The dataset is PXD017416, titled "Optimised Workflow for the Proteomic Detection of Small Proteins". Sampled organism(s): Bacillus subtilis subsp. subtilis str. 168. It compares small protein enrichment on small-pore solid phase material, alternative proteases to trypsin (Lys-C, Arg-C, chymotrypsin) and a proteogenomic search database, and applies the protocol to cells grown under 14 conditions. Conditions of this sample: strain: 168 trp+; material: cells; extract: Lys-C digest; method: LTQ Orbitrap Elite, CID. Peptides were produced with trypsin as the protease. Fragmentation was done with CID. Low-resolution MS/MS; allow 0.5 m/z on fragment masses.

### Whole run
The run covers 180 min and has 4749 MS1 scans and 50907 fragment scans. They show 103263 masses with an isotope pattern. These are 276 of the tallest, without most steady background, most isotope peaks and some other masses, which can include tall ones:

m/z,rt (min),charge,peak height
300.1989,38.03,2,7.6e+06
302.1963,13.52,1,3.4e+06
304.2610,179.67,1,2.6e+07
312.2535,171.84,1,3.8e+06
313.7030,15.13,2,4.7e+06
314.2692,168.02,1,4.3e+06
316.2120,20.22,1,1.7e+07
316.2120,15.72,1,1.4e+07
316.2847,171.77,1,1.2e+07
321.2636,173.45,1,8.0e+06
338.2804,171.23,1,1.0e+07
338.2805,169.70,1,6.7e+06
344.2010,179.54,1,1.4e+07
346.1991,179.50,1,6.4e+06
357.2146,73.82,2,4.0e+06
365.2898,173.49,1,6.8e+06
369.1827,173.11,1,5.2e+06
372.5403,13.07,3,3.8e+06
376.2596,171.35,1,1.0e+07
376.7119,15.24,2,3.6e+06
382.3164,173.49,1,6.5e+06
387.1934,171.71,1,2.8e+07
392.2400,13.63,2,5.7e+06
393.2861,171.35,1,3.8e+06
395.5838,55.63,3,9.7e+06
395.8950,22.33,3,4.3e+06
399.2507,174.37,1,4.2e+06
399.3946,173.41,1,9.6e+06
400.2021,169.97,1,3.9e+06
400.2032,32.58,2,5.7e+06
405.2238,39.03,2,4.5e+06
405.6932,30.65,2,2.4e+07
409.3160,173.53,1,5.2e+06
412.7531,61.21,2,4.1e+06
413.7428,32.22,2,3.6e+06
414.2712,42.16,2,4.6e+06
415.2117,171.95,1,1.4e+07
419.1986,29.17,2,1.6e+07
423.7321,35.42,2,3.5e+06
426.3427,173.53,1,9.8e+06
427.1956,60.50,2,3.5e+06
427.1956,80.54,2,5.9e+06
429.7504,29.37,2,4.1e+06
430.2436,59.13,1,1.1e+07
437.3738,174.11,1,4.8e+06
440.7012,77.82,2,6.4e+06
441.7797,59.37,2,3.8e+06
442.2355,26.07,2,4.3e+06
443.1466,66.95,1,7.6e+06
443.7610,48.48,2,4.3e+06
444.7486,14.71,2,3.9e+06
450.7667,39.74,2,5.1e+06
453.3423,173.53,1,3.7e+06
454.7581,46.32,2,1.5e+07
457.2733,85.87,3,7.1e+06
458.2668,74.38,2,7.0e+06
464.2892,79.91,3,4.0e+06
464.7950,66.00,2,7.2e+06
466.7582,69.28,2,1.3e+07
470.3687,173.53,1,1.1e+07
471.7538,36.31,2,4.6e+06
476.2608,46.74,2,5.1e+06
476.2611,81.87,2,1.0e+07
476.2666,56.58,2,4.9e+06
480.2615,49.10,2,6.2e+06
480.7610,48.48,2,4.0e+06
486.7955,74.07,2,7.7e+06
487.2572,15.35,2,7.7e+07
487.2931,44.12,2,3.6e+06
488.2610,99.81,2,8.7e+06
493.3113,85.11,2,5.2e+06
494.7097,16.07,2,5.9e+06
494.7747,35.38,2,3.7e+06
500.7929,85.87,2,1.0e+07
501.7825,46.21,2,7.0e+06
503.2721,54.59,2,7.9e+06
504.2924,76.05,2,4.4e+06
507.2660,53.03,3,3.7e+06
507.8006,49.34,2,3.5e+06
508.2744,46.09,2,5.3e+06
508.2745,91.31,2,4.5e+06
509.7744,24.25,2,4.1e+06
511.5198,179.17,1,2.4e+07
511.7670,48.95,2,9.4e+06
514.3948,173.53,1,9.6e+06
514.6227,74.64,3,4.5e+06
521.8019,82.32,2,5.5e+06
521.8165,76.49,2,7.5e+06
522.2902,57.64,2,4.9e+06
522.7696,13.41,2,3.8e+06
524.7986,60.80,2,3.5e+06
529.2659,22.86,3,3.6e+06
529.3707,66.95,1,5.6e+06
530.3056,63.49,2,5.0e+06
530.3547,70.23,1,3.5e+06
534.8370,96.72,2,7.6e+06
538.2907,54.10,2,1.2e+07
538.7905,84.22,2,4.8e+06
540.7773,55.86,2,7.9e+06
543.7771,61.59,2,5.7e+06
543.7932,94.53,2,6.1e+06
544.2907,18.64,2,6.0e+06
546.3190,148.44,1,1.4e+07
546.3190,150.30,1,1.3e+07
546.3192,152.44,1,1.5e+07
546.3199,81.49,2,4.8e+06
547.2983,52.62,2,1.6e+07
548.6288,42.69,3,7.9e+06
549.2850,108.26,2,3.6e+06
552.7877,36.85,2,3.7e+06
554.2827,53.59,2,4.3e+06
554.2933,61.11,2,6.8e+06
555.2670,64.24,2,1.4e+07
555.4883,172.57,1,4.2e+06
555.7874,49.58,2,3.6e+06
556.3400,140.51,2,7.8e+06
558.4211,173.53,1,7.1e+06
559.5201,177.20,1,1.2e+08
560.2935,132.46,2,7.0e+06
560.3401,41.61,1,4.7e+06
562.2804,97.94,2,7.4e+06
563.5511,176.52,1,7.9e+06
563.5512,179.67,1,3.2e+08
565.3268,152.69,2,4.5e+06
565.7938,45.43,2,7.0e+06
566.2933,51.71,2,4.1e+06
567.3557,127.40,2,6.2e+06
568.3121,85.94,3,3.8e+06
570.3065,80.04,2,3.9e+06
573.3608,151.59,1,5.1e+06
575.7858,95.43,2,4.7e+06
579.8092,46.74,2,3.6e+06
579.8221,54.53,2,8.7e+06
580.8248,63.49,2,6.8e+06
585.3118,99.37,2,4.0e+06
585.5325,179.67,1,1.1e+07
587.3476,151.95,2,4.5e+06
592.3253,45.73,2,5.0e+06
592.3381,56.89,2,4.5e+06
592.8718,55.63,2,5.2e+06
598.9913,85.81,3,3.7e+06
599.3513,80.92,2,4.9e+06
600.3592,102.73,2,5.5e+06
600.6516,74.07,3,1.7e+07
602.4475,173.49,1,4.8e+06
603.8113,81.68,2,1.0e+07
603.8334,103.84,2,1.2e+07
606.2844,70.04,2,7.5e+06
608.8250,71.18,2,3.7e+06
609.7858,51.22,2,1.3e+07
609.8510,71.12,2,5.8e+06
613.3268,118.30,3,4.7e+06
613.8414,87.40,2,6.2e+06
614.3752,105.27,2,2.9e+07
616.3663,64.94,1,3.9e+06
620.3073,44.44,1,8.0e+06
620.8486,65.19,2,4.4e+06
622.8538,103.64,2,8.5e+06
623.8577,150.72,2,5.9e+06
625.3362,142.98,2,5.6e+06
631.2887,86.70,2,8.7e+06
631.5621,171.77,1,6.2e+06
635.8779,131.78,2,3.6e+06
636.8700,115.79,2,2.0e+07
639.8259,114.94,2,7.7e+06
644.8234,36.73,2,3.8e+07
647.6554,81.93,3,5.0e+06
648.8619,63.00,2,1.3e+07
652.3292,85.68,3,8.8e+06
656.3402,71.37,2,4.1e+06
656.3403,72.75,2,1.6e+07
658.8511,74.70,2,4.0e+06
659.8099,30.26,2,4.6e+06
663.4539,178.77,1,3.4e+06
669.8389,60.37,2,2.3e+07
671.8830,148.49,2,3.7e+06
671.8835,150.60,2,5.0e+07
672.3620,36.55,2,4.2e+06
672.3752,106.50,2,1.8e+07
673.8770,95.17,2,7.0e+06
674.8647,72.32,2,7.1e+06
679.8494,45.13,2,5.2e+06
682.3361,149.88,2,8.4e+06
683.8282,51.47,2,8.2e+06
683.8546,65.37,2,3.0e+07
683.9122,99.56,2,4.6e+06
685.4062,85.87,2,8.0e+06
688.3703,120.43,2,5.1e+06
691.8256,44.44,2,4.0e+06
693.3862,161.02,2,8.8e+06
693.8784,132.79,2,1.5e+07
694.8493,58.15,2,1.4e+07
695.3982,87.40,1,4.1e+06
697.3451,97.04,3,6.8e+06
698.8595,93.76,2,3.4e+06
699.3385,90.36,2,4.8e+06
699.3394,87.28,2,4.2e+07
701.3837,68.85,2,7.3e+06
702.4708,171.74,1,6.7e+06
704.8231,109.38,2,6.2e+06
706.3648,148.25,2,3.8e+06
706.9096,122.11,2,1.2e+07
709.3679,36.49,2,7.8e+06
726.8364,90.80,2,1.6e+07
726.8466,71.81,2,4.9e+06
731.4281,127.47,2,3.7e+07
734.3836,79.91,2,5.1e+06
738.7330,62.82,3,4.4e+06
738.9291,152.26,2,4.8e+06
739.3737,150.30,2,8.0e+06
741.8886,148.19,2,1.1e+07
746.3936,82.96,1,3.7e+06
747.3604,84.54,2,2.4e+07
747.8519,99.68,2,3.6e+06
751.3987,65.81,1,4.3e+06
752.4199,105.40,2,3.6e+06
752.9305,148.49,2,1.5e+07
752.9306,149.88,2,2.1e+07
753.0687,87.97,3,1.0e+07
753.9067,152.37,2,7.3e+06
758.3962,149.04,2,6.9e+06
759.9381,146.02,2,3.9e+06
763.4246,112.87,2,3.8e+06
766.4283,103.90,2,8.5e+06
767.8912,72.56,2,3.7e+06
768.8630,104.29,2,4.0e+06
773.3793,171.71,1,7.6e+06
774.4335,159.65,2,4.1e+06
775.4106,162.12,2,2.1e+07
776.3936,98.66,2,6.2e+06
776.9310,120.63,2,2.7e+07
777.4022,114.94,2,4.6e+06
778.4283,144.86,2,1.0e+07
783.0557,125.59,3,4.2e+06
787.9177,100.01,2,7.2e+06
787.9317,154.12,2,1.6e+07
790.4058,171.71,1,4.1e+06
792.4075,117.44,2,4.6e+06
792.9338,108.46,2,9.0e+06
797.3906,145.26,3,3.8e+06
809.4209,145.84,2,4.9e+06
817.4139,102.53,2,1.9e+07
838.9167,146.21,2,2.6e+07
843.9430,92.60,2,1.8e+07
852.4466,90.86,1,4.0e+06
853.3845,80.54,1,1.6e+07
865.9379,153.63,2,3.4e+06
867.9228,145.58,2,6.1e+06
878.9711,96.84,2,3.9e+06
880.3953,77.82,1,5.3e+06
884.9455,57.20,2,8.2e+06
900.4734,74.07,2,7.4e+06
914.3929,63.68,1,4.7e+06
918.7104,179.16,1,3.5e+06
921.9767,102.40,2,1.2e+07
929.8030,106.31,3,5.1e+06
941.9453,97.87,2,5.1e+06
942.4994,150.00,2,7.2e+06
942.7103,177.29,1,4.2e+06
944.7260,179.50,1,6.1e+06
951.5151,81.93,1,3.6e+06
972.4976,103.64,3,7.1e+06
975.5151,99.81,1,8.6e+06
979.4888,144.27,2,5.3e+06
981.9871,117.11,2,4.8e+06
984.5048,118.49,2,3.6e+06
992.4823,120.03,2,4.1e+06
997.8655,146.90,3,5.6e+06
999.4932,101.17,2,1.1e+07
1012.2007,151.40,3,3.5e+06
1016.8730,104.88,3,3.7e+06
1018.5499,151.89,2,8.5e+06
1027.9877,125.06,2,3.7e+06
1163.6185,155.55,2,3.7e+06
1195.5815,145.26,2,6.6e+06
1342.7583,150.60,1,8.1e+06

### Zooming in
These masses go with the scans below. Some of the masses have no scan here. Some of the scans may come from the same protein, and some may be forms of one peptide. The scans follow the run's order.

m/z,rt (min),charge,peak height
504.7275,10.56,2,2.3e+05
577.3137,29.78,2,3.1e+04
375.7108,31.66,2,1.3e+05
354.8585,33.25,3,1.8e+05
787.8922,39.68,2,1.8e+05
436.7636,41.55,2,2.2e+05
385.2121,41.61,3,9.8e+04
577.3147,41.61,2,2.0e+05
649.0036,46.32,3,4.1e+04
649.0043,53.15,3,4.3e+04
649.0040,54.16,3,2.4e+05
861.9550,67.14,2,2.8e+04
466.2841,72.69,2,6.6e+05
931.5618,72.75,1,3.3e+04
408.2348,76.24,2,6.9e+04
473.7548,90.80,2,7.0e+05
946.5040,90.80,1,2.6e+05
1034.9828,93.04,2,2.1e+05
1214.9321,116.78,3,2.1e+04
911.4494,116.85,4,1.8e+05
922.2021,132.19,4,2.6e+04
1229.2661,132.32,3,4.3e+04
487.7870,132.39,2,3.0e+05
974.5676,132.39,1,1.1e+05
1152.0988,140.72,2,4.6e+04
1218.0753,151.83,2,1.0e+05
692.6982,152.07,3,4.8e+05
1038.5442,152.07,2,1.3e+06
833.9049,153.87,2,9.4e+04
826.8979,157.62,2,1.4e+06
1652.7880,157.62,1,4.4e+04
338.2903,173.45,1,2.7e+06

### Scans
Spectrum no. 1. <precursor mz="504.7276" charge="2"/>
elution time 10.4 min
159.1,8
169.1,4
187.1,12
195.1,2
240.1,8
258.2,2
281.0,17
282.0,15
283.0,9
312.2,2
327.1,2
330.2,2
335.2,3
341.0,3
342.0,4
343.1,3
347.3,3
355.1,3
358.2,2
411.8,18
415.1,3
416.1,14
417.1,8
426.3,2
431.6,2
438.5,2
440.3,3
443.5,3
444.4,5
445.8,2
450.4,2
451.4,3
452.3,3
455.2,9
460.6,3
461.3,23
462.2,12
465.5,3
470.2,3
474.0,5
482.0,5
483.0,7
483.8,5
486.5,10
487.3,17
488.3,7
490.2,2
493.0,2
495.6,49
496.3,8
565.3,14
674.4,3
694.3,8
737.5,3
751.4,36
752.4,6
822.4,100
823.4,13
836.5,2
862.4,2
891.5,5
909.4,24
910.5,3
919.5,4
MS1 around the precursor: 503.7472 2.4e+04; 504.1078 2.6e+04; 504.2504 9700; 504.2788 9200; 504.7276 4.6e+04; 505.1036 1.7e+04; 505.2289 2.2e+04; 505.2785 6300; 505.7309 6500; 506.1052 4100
Matched peaks: 335.2 [y(3) +TSK] | 565.3 [y(5) +DD] | 694.3 [y(6) +E] | 751.4 [y(7) +G] | 822.4 [y(8) +A] | 411.8 [y(8)++] | 909.4 [y(9) +S] | 455.2 [y(9)++] | 187.1 [b(2) +VS] | 258.2 [b(3) +A] | 444.4 [b(5) +GE] | 674.4 [b(7) +DD] | 862.4 [b(9) +TS] | 891.5 [y(9)-H2O] | 169.1 [b(2)-H2O] | 240.1 [b(3)-H2O] | 426.3 [b(5)-H2O] | 159.1 [a(2)] | 495.6 [p-H2O++] | 752.4 [y(7) iso1] | 823.4 [y(8) iso1] | 910.5 [y(9) iso1]
Match: VSAGEDDTSK
Match confidence: 99%
Protein: NADH dehydrogenase (ahpF, P42974)

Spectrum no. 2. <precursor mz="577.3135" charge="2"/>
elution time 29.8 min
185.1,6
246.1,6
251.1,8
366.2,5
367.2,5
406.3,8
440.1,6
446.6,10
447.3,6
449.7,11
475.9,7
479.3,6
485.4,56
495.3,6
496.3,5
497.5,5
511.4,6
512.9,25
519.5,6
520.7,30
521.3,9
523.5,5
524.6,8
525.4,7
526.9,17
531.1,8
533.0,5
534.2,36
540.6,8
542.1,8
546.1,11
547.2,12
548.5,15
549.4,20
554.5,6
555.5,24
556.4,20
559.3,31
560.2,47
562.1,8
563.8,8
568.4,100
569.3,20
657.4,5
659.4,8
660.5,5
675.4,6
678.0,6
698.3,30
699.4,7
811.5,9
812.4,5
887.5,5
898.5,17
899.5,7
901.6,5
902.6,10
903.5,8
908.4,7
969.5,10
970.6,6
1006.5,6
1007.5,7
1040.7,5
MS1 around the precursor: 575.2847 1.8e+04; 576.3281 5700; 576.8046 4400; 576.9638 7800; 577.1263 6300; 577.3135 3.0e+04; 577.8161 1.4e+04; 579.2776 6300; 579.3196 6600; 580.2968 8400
Matched peaks: 246.1 [y(2) +VK] | 569.3 [y(4) +EH(cam)] | 698.3 [y(5) +E] | 811.5 [y(6) +L] | 406.3 [y(6)++] | 898.5 [y(7) +S] | 449.7 [y(7)++] | 969.5 [y(8) +A] | 485.4 [y(8)++] | 1040.7 [y(9) +A] | 520.7 [y(9)++] | 185.1 [b(2) +LA] | 908.4 [b(8)] | 1007.5 [b(9) +V] | 568.4 [p-H2O++] | 699.4 [y(5) iso1] | 812.4 [y(6) iso1] | 899.5 [y(7) iso1] | 970.6 [y(8) iso1]
Match: LAASLEEH(cam)VK
Match confidence: 65%
Competing matches: LAASLEE(cam)HVK (5%)
The site of the modification is ambiguous.
Protein: NADH dehydrogenase (ahpF, P42974), if the peptide is right

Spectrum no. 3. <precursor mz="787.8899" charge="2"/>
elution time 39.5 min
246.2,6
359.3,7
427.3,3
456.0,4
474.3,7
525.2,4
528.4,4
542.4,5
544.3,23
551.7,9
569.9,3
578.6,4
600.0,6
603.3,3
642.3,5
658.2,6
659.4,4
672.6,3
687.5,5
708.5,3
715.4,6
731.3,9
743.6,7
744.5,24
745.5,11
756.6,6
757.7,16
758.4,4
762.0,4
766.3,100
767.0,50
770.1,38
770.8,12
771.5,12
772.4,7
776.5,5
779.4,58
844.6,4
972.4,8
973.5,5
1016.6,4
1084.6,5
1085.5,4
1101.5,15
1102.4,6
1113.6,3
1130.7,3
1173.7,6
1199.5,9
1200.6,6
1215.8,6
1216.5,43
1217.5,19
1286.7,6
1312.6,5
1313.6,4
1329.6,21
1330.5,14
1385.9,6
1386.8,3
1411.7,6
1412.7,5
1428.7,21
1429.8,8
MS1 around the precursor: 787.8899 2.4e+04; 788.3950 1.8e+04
Matched peaks: 246.2 [y(2) +VK] | 359.3 [y(3) +I] | 474.3 [y(4) +D] | 603.3 [y(5) +E] | 1016.6 [y(8) +REQ] | 1130.7 [y(9) +N] | 715.4 [b(7)] | 972.4 [b(9) +EQ] | 1101.5 [b(10) +E] | 1216.5 [b(11) +D] | 1329.6 [b(12) +I] | 1428.7 [b(13) +V] | 1113.6 [y(9)-NH3] | 427.3 [b(5)-H2O] | 1084.6 [b(10)-NH3] | 1199.5 [b(11)-NH3] | 1312.6 [b(12)-NH3] | 1411.7 [b(13)-NH3] | 731.3 [y(6) or y(13)++] | 973.5 [b(9) iso1] | 1085.5 [b(10)-NH3 iso1] | 1102.4 [b(10) iso1] | 1200.6 [b(11)-NH3 iso1] | 1217.5 [b(11) iso1] | 1313.6 [b(12)-NH3 iso1] | 1330.5 [b(12) iso1] | 1412.7 [b(13)-NH3 iso1] | 1429.8 [b(13) iso1]
Match: (carb)-ASGSVNREQEDIVK
Match confidence: 85%
Protein: PTS system glucose-specific EIICBA component (ptsG, P20166)

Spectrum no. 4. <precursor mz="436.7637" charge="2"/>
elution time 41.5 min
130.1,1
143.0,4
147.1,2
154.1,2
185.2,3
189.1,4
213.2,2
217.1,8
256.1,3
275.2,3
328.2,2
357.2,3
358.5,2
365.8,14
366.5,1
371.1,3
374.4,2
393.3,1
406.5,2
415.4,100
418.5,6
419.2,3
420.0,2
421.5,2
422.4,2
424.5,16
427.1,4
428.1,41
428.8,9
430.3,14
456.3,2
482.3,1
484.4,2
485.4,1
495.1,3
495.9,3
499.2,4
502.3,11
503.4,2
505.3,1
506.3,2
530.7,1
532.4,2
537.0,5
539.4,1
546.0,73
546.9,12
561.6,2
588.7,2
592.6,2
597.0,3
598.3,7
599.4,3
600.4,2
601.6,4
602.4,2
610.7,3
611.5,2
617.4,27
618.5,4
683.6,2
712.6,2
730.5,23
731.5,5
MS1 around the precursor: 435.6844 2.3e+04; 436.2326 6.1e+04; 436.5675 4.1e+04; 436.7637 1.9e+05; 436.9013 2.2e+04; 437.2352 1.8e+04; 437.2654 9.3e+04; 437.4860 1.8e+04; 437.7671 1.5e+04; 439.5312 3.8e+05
Matched peaks: 147.1 [y(1) +K] | 275.2 [y(2) +K] | 502.3 [y(4) +QV] | 617.4 [y(5) +D] | 730.5 [y(6) +I] | 365.8 [y(6)++] | 143.0 [b(1) +(carb)-V] | 256.1 [b(2) +I] | 371.1 [b(3) +D] | 499.2 [b(4) +Q] | 598.3 [b(5) +V] | 428.1 [p-H2O++] | 503.4 [y(4) iso1] | 618.5 [y(5) iso1] | 731.5 [y(6) iso1]
Match: (carb)-VIDQVKK
Match confidence: 85%
Protein: NADH dehydrogenase (ahpF, P42974)

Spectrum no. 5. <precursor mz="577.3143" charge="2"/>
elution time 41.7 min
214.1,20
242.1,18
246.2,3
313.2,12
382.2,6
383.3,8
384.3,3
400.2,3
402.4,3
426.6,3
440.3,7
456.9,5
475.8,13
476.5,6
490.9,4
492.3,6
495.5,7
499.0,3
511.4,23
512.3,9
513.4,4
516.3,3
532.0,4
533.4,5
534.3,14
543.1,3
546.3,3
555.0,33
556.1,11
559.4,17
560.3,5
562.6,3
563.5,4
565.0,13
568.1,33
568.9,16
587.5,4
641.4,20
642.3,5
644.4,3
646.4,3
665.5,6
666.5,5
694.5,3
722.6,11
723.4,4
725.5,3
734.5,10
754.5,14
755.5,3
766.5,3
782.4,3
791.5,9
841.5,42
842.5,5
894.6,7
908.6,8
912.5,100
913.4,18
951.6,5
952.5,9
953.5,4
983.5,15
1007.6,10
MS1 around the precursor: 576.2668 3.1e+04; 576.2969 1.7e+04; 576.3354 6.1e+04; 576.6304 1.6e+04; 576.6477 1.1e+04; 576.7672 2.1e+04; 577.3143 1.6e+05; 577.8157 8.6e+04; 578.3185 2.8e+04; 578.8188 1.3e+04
Matched peaks: 246.2 [y(2) +VK] | 383.3 [y(3) +H] | 512.3 [y(4) +E] | 641.4 [y(5) +E] | 754.5 [y(6) +L] | 841.5 [y(7) +S] | 912.5 [y(8) +A] | 456.9 [y(8)++] | 983.5 [y(9) +A] | 492.3 [y(9)++] | 242.1 [b(2) +(cam)-LA] | 313.2 [b(3) +A] | 400.2 [b(4) +S] | 513.4 [b(5) +L] | 642.3 [b(6) +E] | 908.6 [b(8) +EH] | 1007.6 [b(9) +V] | 894.6 [y(8)-H2O] | 382.2 [b(4)-H2O] | 214.1 [a(2)] | 568.1 [p-H2O++] | 755.5 [y(6) iso1] | 842.5 [y(7) iso1] | 913.4 [y(8) iso1]
Match: (cam)-LAASLEEHVK
Match confidence: 85%
Protein: NADH dehydrogenase (ahpF, P42974)

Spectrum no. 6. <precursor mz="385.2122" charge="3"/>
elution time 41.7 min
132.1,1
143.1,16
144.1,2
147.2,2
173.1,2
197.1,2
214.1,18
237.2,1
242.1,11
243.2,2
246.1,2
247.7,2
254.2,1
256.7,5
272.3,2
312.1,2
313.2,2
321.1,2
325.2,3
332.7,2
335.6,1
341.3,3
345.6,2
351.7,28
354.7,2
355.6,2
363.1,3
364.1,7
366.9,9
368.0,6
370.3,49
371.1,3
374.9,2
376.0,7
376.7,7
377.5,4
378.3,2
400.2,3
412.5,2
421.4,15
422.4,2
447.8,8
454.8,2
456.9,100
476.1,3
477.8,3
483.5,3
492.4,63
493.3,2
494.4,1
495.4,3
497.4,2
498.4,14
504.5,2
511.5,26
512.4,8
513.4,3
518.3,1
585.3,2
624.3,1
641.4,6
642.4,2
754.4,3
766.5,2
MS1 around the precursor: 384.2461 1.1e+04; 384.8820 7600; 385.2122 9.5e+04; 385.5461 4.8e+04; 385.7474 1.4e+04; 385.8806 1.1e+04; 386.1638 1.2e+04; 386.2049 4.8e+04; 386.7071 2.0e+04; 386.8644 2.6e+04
Same neutral mass as scan 5, at another charge and at about the same time. Recurring here: that scan's b(2), b(3), b(4), y(5), y(6), y(8)++ and y(9)++.
Matched peaks: 147.2 [y(1) +K] | 641.4 [y(5)] | 754.4 [y(6) +L] | 421.4 [y(7)++ +S] | 456.9 [y(8)++ +A] | 492.4 [y(9)++ +A] | 242.1 [b(2) +(cam)-LA] | 313.2 [b(3) +A] | 400.2 [b(4) +S] | 454.8 [b(8)++] | 143.1 [a(1)] | 214.1 [a(2)]
Match: (cam)-LAASLEEHVK
Match confidence: 90%
Protein: NADH dehydrogenase (ahpF, P42974)

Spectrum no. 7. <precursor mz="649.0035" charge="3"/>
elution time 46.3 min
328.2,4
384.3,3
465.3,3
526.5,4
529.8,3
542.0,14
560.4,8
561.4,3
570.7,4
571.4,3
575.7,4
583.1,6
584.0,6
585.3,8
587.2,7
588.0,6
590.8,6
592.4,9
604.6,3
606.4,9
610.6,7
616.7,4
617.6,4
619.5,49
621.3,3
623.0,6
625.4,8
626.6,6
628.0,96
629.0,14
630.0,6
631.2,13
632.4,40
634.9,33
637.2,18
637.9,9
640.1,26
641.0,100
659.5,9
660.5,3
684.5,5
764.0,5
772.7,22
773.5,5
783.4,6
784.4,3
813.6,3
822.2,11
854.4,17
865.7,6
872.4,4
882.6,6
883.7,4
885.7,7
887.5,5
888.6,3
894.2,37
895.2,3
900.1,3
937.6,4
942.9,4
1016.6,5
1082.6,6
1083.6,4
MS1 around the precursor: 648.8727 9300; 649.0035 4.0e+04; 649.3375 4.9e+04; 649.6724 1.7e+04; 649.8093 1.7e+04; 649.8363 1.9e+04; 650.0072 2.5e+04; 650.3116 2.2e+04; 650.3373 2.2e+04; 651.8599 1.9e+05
Matched peaks: 560.4 [y(4)] | 659.5 [y(5) +V] | 887.5 [y(7) +DI] | 1016.6 [y(8) +E] | 637.2 [y(10)++ +EQ] | 822.2 [y(13)++ +VNR] | 865.7 [y(14)++ +S] | 894.2 [y(15)++ +G] | 937.6 [y(16)++ +S] | 465.3 [b(9)++] | 529.8 [b(10)++ +E] | 900.1 [b(16)++] | 384.3 [b(5)-H2O] | 634.9 [b(12)-H2O++] | 772.7 [y(6) or y(12)++] | 561.4 [y(4) iso1] | 660.5 [y(5) iso1] | 888.6 [y(7) iso1]
Match: ASGSVNREQEDIVK(carb)IEK
Match confidence: 70%
Protein: PTS system glucose-specific EIICBA component (ptsG, P20166), if the peptide is right

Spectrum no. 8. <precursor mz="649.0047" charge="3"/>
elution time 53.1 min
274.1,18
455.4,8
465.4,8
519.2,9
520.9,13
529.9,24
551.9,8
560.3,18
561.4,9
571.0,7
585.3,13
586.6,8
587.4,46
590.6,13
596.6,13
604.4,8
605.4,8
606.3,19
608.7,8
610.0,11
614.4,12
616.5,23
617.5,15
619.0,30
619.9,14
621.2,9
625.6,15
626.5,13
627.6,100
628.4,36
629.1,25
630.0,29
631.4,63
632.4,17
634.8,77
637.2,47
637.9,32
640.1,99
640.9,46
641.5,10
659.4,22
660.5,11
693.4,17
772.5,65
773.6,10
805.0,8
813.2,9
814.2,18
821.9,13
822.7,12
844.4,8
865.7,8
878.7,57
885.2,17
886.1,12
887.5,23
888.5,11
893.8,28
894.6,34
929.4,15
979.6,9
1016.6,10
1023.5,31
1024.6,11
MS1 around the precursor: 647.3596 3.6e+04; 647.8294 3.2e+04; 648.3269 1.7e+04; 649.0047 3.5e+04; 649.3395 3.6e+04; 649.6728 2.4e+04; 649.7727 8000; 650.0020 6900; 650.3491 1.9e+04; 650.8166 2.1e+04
Matched peaks: none made
Match: no confident match

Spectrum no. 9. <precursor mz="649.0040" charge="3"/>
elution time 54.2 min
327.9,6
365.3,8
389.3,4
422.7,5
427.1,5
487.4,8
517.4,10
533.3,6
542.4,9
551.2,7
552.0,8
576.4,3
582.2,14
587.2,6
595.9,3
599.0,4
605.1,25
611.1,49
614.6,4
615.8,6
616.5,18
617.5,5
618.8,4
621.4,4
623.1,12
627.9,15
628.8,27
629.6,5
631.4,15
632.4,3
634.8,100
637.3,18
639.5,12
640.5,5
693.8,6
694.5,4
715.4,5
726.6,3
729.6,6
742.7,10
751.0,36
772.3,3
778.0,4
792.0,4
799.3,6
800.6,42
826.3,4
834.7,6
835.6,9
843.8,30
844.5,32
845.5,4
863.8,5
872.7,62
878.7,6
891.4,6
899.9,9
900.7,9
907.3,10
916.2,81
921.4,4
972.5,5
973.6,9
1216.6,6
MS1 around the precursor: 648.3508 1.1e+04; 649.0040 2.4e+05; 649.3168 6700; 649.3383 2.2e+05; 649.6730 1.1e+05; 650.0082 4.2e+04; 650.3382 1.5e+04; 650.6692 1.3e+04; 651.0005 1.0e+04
Compared with scan 3, this peptide measures about 370.22 Da heavier. The peaks in common include that scan's b(7), b(9) and b(11). Shifted by that mass: scan 3's y(2) to 616.5 (y(5) here), y(3) to 729.6 (y(6) here), y(5) to 973.6 (y(8) here).
Matched peaks: 389.3 [y(3) +IEK] | 517.4 [y(4) +K] | 616.5 [y(5) +V] | 729.6 [y(6) +I] | 973.6 [y(8) +ED] | 615.8 [y(10)++ +EQ] | 751.0 [y(12)++ +NR] | 800.6 [y(13)++ +V] | 843.8 [y(14)++ +S] | 872.7 [y(15)++ +G] | 582.2 [y(15)+++] | 916.2 [y(16)++ +S] | 611.1 [y(16)+++] | 715.4 [b(7)] | 972.5 [b(9) +EQ] | 1216.6 [b(11) +ED] | 835.6 [b(15)++] | 899.9 [b(16)++ +E] | 907.3 [y(16)-H2O++] | 844.5 [y(7) or b(8)] | 617.5 [y(5) iso1]
Match: (carb)-ASGSVNREQEDIVKIEK
Match confidence: 85%
Protein: PTS system glucose-specific EIICBA component (ptsG, P20166)

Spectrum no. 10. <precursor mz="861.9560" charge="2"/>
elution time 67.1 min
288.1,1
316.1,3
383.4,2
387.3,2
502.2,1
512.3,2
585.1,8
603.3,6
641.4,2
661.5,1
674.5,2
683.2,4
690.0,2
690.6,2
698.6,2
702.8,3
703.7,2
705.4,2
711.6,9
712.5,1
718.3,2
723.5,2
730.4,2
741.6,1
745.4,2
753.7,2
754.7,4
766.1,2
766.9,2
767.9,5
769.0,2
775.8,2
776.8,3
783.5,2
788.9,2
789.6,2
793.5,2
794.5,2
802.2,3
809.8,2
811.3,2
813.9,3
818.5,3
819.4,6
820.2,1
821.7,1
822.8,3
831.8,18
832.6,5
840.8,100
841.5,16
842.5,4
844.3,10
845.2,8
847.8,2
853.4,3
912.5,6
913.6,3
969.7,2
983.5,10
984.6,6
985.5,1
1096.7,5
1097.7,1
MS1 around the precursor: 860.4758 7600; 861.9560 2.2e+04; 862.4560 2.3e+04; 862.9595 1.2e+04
Matched peaks: none made
Match: not identified

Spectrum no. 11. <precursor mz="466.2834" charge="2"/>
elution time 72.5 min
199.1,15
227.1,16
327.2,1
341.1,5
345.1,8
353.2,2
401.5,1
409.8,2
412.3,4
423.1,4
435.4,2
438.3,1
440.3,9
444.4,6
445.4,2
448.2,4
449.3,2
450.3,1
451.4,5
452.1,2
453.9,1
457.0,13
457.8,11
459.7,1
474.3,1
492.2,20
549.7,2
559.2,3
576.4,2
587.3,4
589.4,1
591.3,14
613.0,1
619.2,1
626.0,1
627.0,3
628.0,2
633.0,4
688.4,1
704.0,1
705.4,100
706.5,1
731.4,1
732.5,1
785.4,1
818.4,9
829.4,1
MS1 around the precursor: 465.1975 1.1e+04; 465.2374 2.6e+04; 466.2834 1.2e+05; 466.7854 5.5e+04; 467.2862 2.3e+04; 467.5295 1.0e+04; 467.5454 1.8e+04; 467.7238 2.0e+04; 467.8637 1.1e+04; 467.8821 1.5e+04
Matched peaks: 345.1 [y(3) +PTK] | 492.2 [y(4) +F] | 591.3 [y(5) +V] | 705.4 [y(6) +N] | 353.2 [y(6)++] | 818.4 [y(7) +L] | 227.1 [b(2) +IL] | 341.1 [b(3) +N] | 440.3 [b(4) +V] | 587.3 [b(5) +F] | 423.1 [b(4)-NH3] | 199.1 [a(2)] | 412.3 [a(4)] | 559.2 [a(5)] | 457.0 [p-H2O++] | 706.5 [y(6) iso1]
Match: ILNVFPTK
Match confidence: 99%
Protein: PTS system glucose-specific EIICBA component (ptsG, P20166)

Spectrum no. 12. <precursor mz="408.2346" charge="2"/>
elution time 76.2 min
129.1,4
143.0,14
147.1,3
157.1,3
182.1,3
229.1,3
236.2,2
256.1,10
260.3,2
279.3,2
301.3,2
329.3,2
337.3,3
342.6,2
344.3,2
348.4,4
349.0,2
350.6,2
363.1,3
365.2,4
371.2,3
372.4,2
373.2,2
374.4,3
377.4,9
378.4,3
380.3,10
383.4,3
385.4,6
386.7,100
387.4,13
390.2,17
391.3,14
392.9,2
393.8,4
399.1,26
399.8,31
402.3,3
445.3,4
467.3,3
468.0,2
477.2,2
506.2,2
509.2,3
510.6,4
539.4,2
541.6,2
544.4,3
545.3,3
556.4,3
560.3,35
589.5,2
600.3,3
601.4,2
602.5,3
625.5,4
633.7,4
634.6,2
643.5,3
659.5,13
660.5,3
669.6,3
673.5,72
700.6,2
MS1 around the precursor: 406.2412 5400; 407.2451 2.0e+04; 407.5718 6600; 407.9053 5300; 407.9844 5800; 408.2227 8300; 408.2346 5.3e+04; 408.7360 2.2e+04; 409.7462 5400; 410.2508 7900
Matched peaks: 147.1 [y(1) +K] | 260.3 [y(2) +I] | 374.4 [y(3) +N] | 445.3 [y(4) +A] | 560.3 [y(5) +D] | 673.5 [y(6) +L] | 143.0 [b(1) +(carb)-V] | 256.1 [b(2) +L] | 371.2 [b(3) +D] | 556.4 [b(5) +AN] | 129.1 [y(1)-H2O] | 399.1 [p-H2O++]
Match: (carb)-VLDANIK
Match confidence: 80%
Protein: NADH dehydrogenase (ahpF, P42974), if the peptide is right

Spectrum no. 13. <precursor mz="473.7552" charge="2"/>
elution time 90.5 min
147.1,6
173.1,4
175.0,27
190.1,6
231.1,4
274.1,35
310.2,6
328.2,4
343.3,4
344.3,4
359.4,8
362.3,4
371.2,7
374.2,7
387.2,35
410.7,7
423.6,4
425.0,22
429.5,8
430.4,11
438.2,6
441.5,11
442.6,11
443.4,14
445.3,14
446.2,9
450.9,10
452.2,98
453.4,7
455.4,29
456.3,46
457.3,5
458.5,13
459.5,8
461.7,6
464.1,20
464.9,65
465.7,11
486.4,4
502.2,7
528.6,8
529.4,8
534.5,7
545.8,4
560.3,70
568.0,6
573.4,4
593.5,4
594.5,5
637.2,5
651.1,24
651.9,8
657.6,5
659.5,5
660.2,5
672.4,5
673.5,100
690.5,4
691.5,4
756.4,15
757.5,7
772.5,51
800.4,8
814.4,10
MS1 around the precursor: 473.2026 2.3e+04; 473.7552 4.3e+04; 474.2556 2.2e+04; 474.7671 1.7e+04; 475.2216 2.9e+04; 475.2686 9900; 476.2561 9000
Matched peaks: 374.2 [y(3) +NIK] | 445.3 [y(4) +A] | 560.3 [y(5) +D] | 673.5 [y(6) +L] | 772.5 [y(7) +V] | 175.0 [b(1) +(carb)-M] | 274.1 [b(2) +V] | 387.2 [b(3) +L] | 502.2 [b(4) +D] | 573.4 [b(5) +A] | 800.4 [b(7) +NI] | 464.9 [p-H2O++]
Match: (carb)-MVLDANIK
Match confidence: 85%
Protein: NADH dehydrogenase (ahpF, P42974)

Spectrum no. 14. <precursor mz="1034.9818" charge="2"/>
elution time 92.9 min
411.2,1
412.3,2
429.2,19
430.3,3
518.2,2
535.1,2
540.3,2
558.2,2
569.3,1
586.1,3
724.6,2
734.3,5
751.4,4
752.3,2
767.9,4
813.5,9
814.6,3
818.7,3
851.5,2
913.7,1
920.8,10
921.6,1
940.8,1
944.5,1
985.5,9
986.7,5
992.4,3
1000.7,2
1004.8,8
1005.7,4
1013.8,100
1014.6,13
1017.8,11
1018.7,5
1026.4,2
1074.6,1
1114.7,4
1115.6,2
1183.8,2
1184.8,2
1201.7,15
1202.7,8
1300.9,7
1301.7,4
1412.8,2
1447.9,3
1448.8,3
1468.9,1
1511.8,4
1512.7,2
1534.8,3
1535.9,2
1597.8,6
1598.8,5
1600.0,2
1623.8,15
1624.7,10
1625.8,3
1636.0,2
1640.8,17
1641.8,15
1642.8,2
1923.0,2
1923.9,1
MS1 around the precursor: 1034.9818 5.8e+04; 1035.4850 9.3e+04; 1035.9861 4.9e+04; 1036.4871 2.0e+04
Matched peaks: 429.2 [y(4)] | 813.5 [y(7) +RVE] | 985.5 [y(9) +GD] | 1114.7 [y(10) +E] | 1201.7 [y(11) +S] | 1300.9 [y(12) +V] | 1447.9 [y(13) +F] | 1534.8 [y(14) +S] | 767.9 [y(14)++] | 818.7 [y(15)++ +T] | 920.8 [y(17)++ +GF] | 1511.8 [b(14)] | 1640.8 [b(15) +E] | 1923.0 [b(18) +PGQ] | 751.4 [b(7)-H2O] | 1623.8 [b(15)-NH3] | 430.3 [y(4) iso1] | 752.3 [b(7)-H2O iso1] | 814.6 [y(7) iso1] | 986.7 [y(9) iso1] | 1115.6 [y(10) iso1] | 1202.7 [y(11) iso1] | 1301.7 [y(12) iso1] | 1448.8 [y(13) iso1] | 1512.7 [b(14) iso1] | 1535.9 [y(14) iso1] | 1624.7 [b(15)-NH3 iso1] | 1641.8 [b(15) iso1] | 1923.9 [b(18) iso1]
Match: (carb)-GEGFTSFVSEGDRVEPGQK
Match confidence: 75%
Protein: PTS system glucose-specific EIICBA component (ptsG, P20166), if the peptide is right

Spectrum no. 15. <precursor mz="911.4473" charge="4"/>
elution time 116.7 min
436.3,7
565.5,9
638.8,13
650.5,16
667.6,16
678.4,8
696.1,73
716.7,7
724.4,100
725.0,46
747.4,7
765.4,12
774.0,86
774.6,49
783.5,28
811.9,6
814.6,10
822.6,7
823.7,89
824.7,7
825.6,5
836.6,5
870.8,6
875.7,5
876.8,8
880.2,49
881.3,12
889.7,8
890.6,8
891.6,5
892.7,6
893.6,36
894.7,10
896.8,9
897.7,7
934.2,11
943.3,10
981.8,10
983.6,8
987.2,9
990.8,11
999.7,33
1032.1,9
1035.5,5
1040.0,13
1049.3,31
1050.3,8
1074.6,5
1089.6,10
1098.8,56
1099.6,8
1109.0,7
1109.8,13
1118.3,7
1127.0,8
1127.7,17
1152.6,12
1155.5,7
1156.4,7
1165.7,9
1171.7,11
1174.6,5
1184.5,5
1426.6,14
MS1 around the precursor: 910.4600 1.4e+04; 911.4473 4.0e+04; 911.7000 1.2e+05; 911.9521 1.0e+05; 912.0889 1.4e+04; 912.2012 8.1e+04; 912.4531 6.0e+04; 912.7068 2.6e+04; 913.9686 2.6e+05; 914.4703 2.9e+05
Matched peaks: 822.6 [y(7)] | 893.6 [y(8) +A] | 667.6 [y(14)++] | 696.1 [y(15)++ +G] | 724.4 [y(16)++ +G] | 774.0 [y(17)++ +V] | 823.7 [y(18)++ +V] | 880.2 [y(19)++ +L] | 987.2 [y(21)++ +DV] | 1152.6 [y(35)+++] | 1171.7 [y(36)+++ +G] | 983.6 [b(10)] | 1426.6 [b(14)] | 943.3 [b(18)++] | 999.7 [b(19)++ +L] | 1049.3 [b(20)++ +V] | 1098.8 [b(21)++ +V] | 1127.0 [b(22)++ +G] | 1155.5 [b(23)++ +G] | 875.7 [y(8)-H2O] | 814.6 [y(18)-H2O++] | 934.2 [b(18)-H2O++] | 1040.0 [b(20)-H2O++] | 1089.6 [b(21)-H2O++] | 1118.3 [b(22)-H2O++] | 894.7 [y(8) iso1]
Match: MGSGTDASEFADKEPFDVLVVGGGPAGASAAIYTARK
Match confidence: 98%
Protein: NADH dehydrogenase (ahpF, P42974)

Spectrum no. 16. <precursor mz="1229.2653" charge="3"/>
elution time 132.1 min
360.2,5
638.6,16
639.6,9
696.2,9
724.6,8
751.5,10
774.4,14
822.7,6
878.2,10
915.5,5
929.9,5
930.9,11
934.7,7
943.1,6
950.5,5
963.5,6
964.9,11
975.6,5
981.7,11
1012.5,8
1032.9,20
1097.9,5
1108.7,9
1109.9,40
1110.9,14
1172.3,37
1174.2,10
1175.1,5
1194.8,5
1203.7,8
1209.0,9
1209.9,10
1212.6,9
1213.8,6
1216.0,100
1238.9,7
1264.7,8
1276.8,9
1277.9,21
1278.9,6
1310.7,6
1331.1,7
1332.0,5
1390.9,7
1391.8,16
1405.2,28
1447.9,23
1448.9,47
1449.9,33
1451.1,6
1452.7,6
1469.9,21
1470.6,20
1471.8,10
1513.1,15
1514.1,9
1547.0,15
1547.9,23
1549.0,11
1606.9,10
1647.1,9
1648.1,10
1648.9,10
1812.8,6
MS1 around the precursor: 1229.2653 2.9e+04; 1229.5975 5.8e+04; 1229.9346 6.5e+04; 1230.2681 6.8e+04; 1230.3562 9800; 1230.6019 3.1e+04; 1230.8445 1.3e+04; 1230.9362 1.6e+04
Matched peaks: 638.6 [y(5)] | 751.5 [y(6) +I] | 822.7 [y(7) +A] | 1108.7 [y(11)] | 1276.8 [y(13) +PA] | 1390.9 [y(15) +GG] | 696.2 [y(15)++] | 1447.9 [y(16) +G] | 724.6 [y(16)++] | 1547.0 [y(17) +V] | 774.4 [y(17)++] | 929.9 [y(20)++ +VLV] | 1331.1 [y(27)++] | 1547.9 [y(31)++] | 1212.6 [b(12)] | 1469.9 [b(14) +KE] | 964.9 [b(18)++] | 1647.1 [y(33)-H2O++] | 1452.7 [b(14)-NH3] | 1648.1 [b(34)-H2O++]
Match: (carb)-MGSGTDASEFADKEPFDVLVVGGGPAGASAAIYTARK
Match confidence: 30%
Protein: NADH dehydrogenase (ahpF, P42974), if the peptide is right

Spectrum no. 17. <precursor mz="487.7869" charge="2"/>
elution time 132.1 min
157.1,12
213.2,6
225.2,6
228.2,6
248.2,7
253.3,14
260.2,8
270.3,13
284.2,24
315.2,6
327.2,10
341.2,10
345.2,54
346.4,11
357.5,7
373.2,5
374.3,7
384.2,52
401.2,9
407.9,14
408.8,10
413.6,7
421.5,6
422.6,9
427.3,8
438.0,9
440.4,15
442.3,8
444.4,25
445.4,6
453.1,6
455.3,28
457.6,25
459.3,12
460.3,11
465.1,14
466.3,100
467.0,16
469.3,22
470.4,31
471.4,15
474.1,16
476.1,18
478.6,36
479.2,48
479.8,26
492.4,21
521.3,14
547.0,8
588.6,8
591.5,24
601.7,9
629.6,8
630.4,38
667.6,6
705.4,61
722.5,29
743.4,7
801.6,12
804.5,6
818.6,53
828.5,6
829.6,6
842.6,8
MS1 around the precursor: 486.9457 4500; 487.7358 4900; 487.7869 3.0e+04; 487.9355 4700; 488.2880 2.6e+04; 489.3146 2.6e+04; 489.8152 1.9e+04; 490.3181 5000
Compared with scan 11, this peptide measures about 43.01 Da heavier. Recurring here: that scan's y(3), y(4), y(5), y(6) and y(7). Shifted by that mass: that scan's b(2) to 270.3, b(3) to 384.2, b(5) to 630.4.
Matched peaks: 248.2 [y(2) +TK] | 345.2 [y(3) +P] | 492.4 [y(4) +F] | 591.5 [y(5) +V] | 705.4 [y(6) +N] | 818.6 [y(7) +L] | 157.1 [b(1) +(carb)-I] | 270.3 [b(2) +L] | 384.2 [b(3) +N] | 630.4 [b(5) +VF] | 828.5 [b(7) +PT] | 479.2 [p-H2O++]
Match: (carb)-ILNVFPTK
Match confidence: 90%
Protein: PTS system glucose-specific EIICBA component (ptsG, P20166)

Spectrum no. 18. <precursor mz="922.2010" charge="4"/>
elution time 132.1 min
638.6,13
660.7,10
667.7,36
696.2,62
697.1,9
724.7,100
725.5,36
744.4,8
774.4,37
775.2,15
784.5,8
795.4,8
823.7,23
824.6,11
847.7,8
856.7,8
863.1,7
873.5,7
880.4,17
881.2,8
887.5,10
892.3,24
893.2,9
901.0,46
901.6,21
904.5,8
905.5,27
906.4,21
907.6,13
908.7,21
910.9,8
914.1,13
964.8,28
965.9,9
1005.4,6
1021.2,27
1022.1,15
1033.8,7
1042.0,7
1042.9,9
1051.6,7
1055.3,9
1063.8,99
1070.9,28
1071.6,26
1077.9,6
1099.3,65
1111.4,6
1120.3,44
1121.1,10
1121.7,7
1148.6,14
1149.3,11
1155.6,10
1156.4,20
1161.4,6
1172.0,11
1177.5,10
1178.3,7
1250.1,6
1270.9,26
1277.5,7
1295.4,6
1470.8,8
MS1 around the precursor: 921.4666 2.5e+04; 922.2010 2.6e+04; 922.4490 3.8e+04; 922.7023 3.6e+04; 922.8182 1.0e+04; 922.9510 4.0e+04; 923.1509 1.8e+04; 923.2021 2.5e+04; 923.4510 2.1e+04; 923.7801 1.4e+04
Matched peaks: none made
Match: no confident match

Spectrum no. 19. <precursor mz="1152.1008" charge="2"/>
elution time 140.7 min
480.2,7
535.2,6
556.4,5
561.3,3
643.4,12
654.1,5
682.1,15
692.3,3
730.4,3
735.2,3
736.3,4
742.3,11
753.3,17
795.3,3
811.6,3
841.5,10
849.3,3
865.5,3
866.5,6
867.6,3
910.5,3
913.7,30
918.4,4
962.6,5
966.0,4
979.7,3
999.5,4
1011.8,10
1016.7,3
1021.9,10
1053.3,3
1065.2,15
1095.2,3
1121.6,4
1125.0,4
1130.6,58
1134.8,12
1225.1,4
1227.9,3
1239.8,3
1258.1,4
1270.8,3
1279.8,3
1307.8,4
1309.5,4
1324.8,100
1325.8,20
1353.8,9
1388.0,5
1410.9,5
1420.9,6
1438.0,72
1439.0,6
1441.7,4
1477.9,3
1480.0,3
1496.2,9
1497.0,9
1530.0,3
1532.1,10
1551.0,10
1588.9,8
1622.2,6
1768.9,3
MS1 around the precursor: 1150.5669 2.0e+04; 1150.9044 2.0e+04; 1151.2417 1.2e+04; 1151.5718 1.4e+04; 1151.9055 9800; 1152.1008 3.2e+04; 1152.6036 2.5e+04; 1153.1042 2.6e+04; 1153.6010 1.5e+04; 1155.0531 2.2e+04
Matched peaks: 556.4 [y(5)] | 643.4 [y(6) +S] | 742.3 [y(7) +V] | 841.5 [y(8) +V] | 1011.8 [y(10) +GI] | 1227.9 [y(12) +SE] | 1324.8 [y(13) +P] | 1438.0 [y(14) +L] | 1551.0 [y(15) +I] | 1622.2 [y(16) +A] | 811.6 [y(16)++] | 913.7 [y(18)++ +GF] | 1065.2 [y(21)++ +MGD] | 535.2 [b(5)] | 682.1 [b(6) +F] | 753.3 [b(7) +A] | 866.5 [b(8) +I] | 979.7 [b(9) +L] | 1307.8 [y(13)-NH3] | 1420.9 [y(14)-NH3] | 735.2 [b(7)-H2O] | 867.6 [b(8) iso1] | 1325.8 [y(13) iso1] | 1439.0 [y(14) iso1]
Match: (carb)-MMGDGFAILPSEGIVVSPVRGK
Match confidence: 80%
Protein: PTS system glucose-specific EIICBA component (ptsG, P20166), if the peptide is right

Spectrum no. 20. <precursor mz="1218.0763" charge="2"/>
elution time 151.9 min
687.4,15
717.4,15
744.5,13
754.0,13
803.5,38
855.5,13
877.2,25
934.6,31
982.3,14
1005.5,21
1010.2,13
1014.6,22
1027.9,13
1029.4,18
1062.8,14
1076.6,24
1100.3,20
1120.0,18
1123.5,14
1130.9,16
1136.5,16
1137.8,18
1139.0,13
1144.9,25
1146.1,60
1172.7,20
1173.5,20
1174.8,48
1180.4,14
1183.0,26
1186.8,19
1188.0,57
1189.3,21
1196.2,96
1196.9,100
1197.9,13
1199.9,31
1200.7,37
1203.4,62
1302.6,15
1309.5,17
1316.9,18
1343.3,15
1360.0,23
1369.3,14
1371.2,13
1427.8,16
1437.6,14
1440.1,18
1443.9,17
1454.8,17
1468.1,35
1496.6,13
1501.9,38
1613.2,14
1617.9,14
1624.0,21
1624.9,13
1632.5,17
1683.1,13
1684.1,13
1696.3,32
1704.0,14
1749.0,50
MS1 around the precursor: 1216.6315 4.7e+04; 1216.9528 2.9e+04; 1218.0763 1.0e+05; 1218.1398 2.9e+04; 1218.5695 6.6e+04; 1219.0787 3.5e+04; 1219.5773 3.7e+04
Matched peaks: 803.5 [y(7)] | 934.6 [y(8) +M] | 1005.5 [y(9) +A] | 1749.0 [y(15)] | 1146.1 [y(21)++] | 687.4 [b(7)] | 1076.6 [b(10) +PYE] | 1302.6 [b(12) +IL] | 1501.9 [b(14) +QA]
Match: (carb)-TGEAGDLPYEILQAMGDQENIK
Match confidence: 35%
Protein: PTS system glucose-specific EIICBA component (ptsG, P20166), if the peptide is right

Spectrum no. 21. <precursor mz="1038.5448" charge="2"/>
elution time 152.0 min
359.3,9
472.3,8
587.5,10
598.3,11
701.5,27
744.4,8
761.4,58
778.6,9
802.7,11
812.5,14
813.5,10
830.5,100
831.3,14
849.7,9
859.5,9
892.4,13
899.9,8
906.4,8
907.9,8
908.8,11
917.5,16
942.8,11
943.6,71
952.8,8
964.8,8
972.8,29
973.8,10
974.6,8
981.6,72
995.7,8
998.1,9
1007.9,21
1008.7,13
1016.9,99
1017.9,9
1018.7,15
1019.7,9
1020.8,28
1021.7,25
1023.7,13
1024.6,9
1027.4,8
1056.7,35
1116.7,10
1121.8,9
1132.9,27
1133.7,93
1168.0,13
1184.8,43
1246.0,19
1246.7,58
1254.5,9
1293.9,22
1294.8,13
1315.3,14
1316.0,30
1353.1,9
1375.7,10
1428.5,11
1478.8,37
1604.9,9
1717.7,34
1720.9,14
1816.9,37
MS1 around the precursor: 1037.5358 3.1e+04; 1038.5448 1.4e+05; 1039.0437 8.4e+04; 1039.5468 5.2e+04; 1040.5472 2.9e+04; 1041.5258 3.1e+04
Matched peaks: 359.3 [y(3) +VLK] | 587.5 [y(5) +DI] | 701.5 [y(6) +N] | 830.5 [y(7) +E] | 943.6 [y(8) +I] | 1056.7 [y(9) +L] | 1184.8 [y(10) +Q] | 1316.0 [y(11) +M] | 1478.8 [y(12) +Y] | 1720.9 [y(14) +NQ] | 917.5 [y(15)++ +L] | 981.6 [y(16)++ +Q] | 598.3 [b(5)] | 761.4 [b(6) +Y] | 892.4 [b(7) +M] | 1020.8 [b(8) +Q] | 1133.7 [b(9) +L] | 1246.7 [b(10) +I] | 1375.7 [b(11) +E] | 1604.9 [b(13) +ND] | 1717.7 [b(14) +I] | 1816.9 [b(15) +V] | 812.5 [y(7)-H2O] | 908.8 [y(15)-H2O++] | 744.4 [b(6)-NH3] | 472.3 [y(4) or y(8)++] | 831.3 [y(7) iso1]
Match: (carb)-AQLNQYMQLIENDIVLK
Match confidence: 90%
Protein: NADH dehydrogenase (ahpF, P42974)

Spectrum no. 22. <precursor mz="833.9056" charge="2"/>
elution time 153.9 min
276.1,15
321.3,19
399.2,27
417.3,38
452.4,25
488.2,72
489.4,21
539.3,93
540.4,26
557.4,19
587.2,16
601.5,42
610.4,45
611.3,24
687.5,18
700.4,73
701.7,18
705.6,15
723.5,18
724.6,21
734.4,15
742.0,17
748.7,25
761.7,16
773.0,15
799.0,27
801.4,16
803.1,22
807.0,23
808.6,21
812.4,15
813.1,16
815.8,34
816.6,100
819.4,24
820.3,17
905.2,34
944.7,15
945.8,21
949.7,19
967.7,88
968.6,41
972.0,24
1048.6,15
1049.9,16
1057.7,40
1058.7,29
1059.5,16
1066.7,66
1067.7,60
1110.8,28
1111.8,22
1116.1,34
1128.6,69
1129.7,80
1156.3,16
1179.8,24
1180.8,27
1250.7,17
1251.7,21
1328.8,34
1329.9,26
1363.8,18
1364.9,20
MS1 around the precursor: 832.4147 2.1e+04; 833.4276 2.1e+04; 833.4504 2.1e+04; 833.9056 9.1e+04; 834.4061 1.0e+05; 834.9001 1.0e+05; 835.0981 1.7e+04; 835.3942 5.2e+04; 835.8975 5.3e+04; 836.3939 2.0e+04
Matched peaks: 321.3 [y(3) +SSK] | 452.4 [y(4) +M] | 539.3 [y(5) +S] | 610.4 [y(6) +A] | 723.5 [y(7) +L] | 967.7 [y(9) +DE] | 1066.7 [y(10) +V] | 1179.8 [y(11) +L] | 1250.7 [y(12) +A] | 1363.8 [y(13) +L] | 417.3 [b(3) +(cam)-DML] | 488.2 [b(4) +A] | 601.5 [b(5) +L] | 700.4 [b(6) +V] | 944.7 [b(8) +DE] | 1057.7 [b(9) +L] | 1128.6 [b(10) +A] | 1048.6 [y(10)-H2O] | 399.2 [b(3)-H2O] | 276.1 [a(2)] | 540.4 [y(5) iso1] | 611.3 [y(6) iso1] | 968.6 [y(9) iso1] | 1058.7 [b(9) iso1]
Match: (cam)-DMLALVDELASMSSK
Match confidence: 75%
Protein: NADH dehydrogenase (ahpF, P42974), if the peptide is right

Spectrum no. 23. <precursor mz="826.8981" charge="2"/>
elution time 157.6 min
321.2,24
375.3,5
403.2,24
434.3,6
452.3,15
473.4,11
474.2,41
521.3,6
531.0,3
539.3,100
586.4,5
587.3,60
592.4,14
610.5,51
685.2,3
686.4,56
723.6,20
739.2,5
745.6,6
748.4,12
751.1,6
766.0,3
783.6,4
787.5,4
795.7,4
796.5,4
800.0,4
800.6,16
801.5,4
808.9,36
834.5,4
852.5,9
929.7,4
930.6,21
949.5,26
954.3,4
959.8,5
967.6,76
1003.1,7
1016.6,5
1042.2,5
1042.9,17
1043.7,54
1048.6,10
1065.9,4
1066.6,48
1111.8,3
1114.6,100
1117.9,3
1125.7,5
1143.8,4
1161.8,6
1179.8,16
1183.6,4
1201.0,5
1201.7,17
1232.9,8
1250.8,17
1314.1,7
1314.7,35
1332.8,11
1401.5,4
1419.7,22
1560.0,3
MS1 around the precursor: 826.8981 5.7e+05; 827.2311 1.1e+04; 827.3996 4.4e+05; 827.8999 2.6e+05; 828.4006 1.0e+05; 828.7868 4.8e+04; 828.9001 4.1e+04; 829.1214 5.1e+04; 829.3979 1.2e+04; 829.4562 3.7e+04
Matched peaks: 321.2 [y(3) +SSK] | 452.3 [y(4) +M] | 539.3 [y(5) +S] | 610.5 [y(6) +A] | 723.6 [y(7) +L] | 852.5 [y(8) +E] | 967.6 [y(9) +D] | 1066.6 [y(10) +V] | 1179.8 [y(11) +L] | 1250.8 [y(12) +A] | 748.4 [y(14)++ +ML] | 403.2 [b(3) +(carb)-DML] | 474.2 [b(4) +A] | 587.3 [b(5) +L] | 686.4 [b(6) +V] | 801.5 [b(7) +D] | 930.6 [b(8) +E] | 1043.7 [b(9) +L] | 1114.6 [b(10) +A] | 1201.7 [b(11) +S] | 1332.8 [b(12) +M] | 1419.7 [b(13) +S] | 434.3 [y(4)-H2O] | 521.3 [y(5)-H2O] | 592.4 [y(6)-H2O] | 834.5 [y(8)-H2O] | 949.5 [y(9)-H2O] | 1048.6 [y(10)-H2O] | 1161.8 [y(11)-H2O] | 783.6 [b(7)-H2O] | 1183.6 [b(11)-H2O] | 1314.7 [b(12)-H2O] | 375.3 [a(3)]
Match: (carb)-DMLALVDELASMSSK
Match confidence: 90%
Protein: NADH dehydrogenase (ahpF, P42974)

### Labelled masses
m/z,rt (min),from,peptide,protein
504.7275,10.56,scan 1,VSAGEDDTSK,ahpF
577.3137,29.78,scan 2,LAASLEEH(cam)VK (uncertain),"ahpF, if the peptide is right"
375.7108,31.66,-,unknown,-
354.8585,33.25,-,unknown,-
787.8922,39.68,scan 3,(carb)-ASGSVNREQEDIVK,ptsG
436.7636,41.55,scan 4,(carb)-VIDQVKK,ahpF
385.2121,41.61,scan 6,(cam)-LAASLEEHVK,ahpF
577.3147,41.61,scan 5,(cam)-LAASLEEHVK,ahpF
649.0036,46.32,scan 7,ASGSVNREQEDIVK(carb)IEK (uncertain),"ptsG, if the peptide is right"
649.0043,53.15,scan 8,unknown,-
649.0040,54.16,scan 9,(carb)-ASGSVNREQEDIVKIEK,ptsG
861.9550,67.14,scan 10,unknown,-
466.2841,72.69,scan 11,ILNVFPTK,ptsG
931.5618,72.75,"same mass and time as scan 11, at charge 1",ILNVFPTK,ptsG
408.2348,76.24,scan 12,(carb)-VLDANIK (uncertain),"ahpF, if the peptide is right"
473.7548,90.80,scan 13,(carb)-MVLDANIK,ahpF
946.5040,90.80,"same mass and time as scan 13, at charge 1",(carb)-MVLDANIK,ahpF
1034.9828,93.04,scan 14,(carb)-GEGFTSFVSEGDRVEPGQK (uncertain),"ptsG, if the peptide is right"
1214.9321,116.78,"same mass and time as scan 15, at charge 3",MGSGTDASEFADKEPFDVLVVGGGPAGASAAIYTARK,ahpF
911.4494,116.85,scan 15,MGSGTDASEFADKEPFDVLVVGGGPAGASAAIYTARK,ahpF
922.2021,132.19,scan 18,unknown,-
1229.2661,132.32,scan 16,(carb)-MGSGTDASEFADKEPFDVLVVGGGPAGASAAIYTARK (only a guess),"ahpF, if the peptide is right"
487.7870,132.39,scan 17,(carb)-ILNVFPTK,ptsG
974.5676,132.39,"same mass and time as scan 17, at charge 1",(carb)-ILNVFPTK,ptsG
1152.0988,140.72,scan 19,(carb)-MMGDGFAILPSEGIVVSPVRGK (uncertain),"ptsG, if the peptide is right"
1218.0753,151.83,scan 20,(carb)-TGEAGDLPYEILQAMGDQENIK (only a guess),"ptsG, if the peptide is right"
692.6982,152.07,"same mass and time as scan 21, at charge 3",(carb)-AQLNQYMQLIENDIVLK,ahpF
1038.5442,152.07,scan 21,(carb)-AQLNQYMQLIENDIVLK,ahpF
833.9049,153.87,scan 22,(cam)-DMLALVDELASMSSK (uncertain),"ahpF, if the peptide is right"
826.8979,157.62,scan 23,(carb)-DMLALVDELASMSSK,ahpF
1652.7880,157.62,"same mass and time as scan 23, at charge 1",(carb)-DMLALVDELASMSSK,ahpF
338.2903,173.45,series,"likely a PEG-type polymer or detergent, in a series 44.026 Da apart in neutral mass",-

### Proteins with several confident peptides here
- Scans 1, 4, 5, 6, 13, 15, 21 and 23: 7 peptides of NADH dehydrogenase (ahpF, P42974). These scans cover residues 1-50, 107-113, 194-230 and 265-274 of its 509 residues. Scans 2, 12, 16 and 22 may belong here too.
- Scans 3, 9, 11 and 17: 3 peptides of PTS system glucose-specific EIICBA component (ptsG, P20166). These scans cover residues 597-604 and 683-699 of its 699 residues. Scans 7, 14, 19 and 20 may belong here too.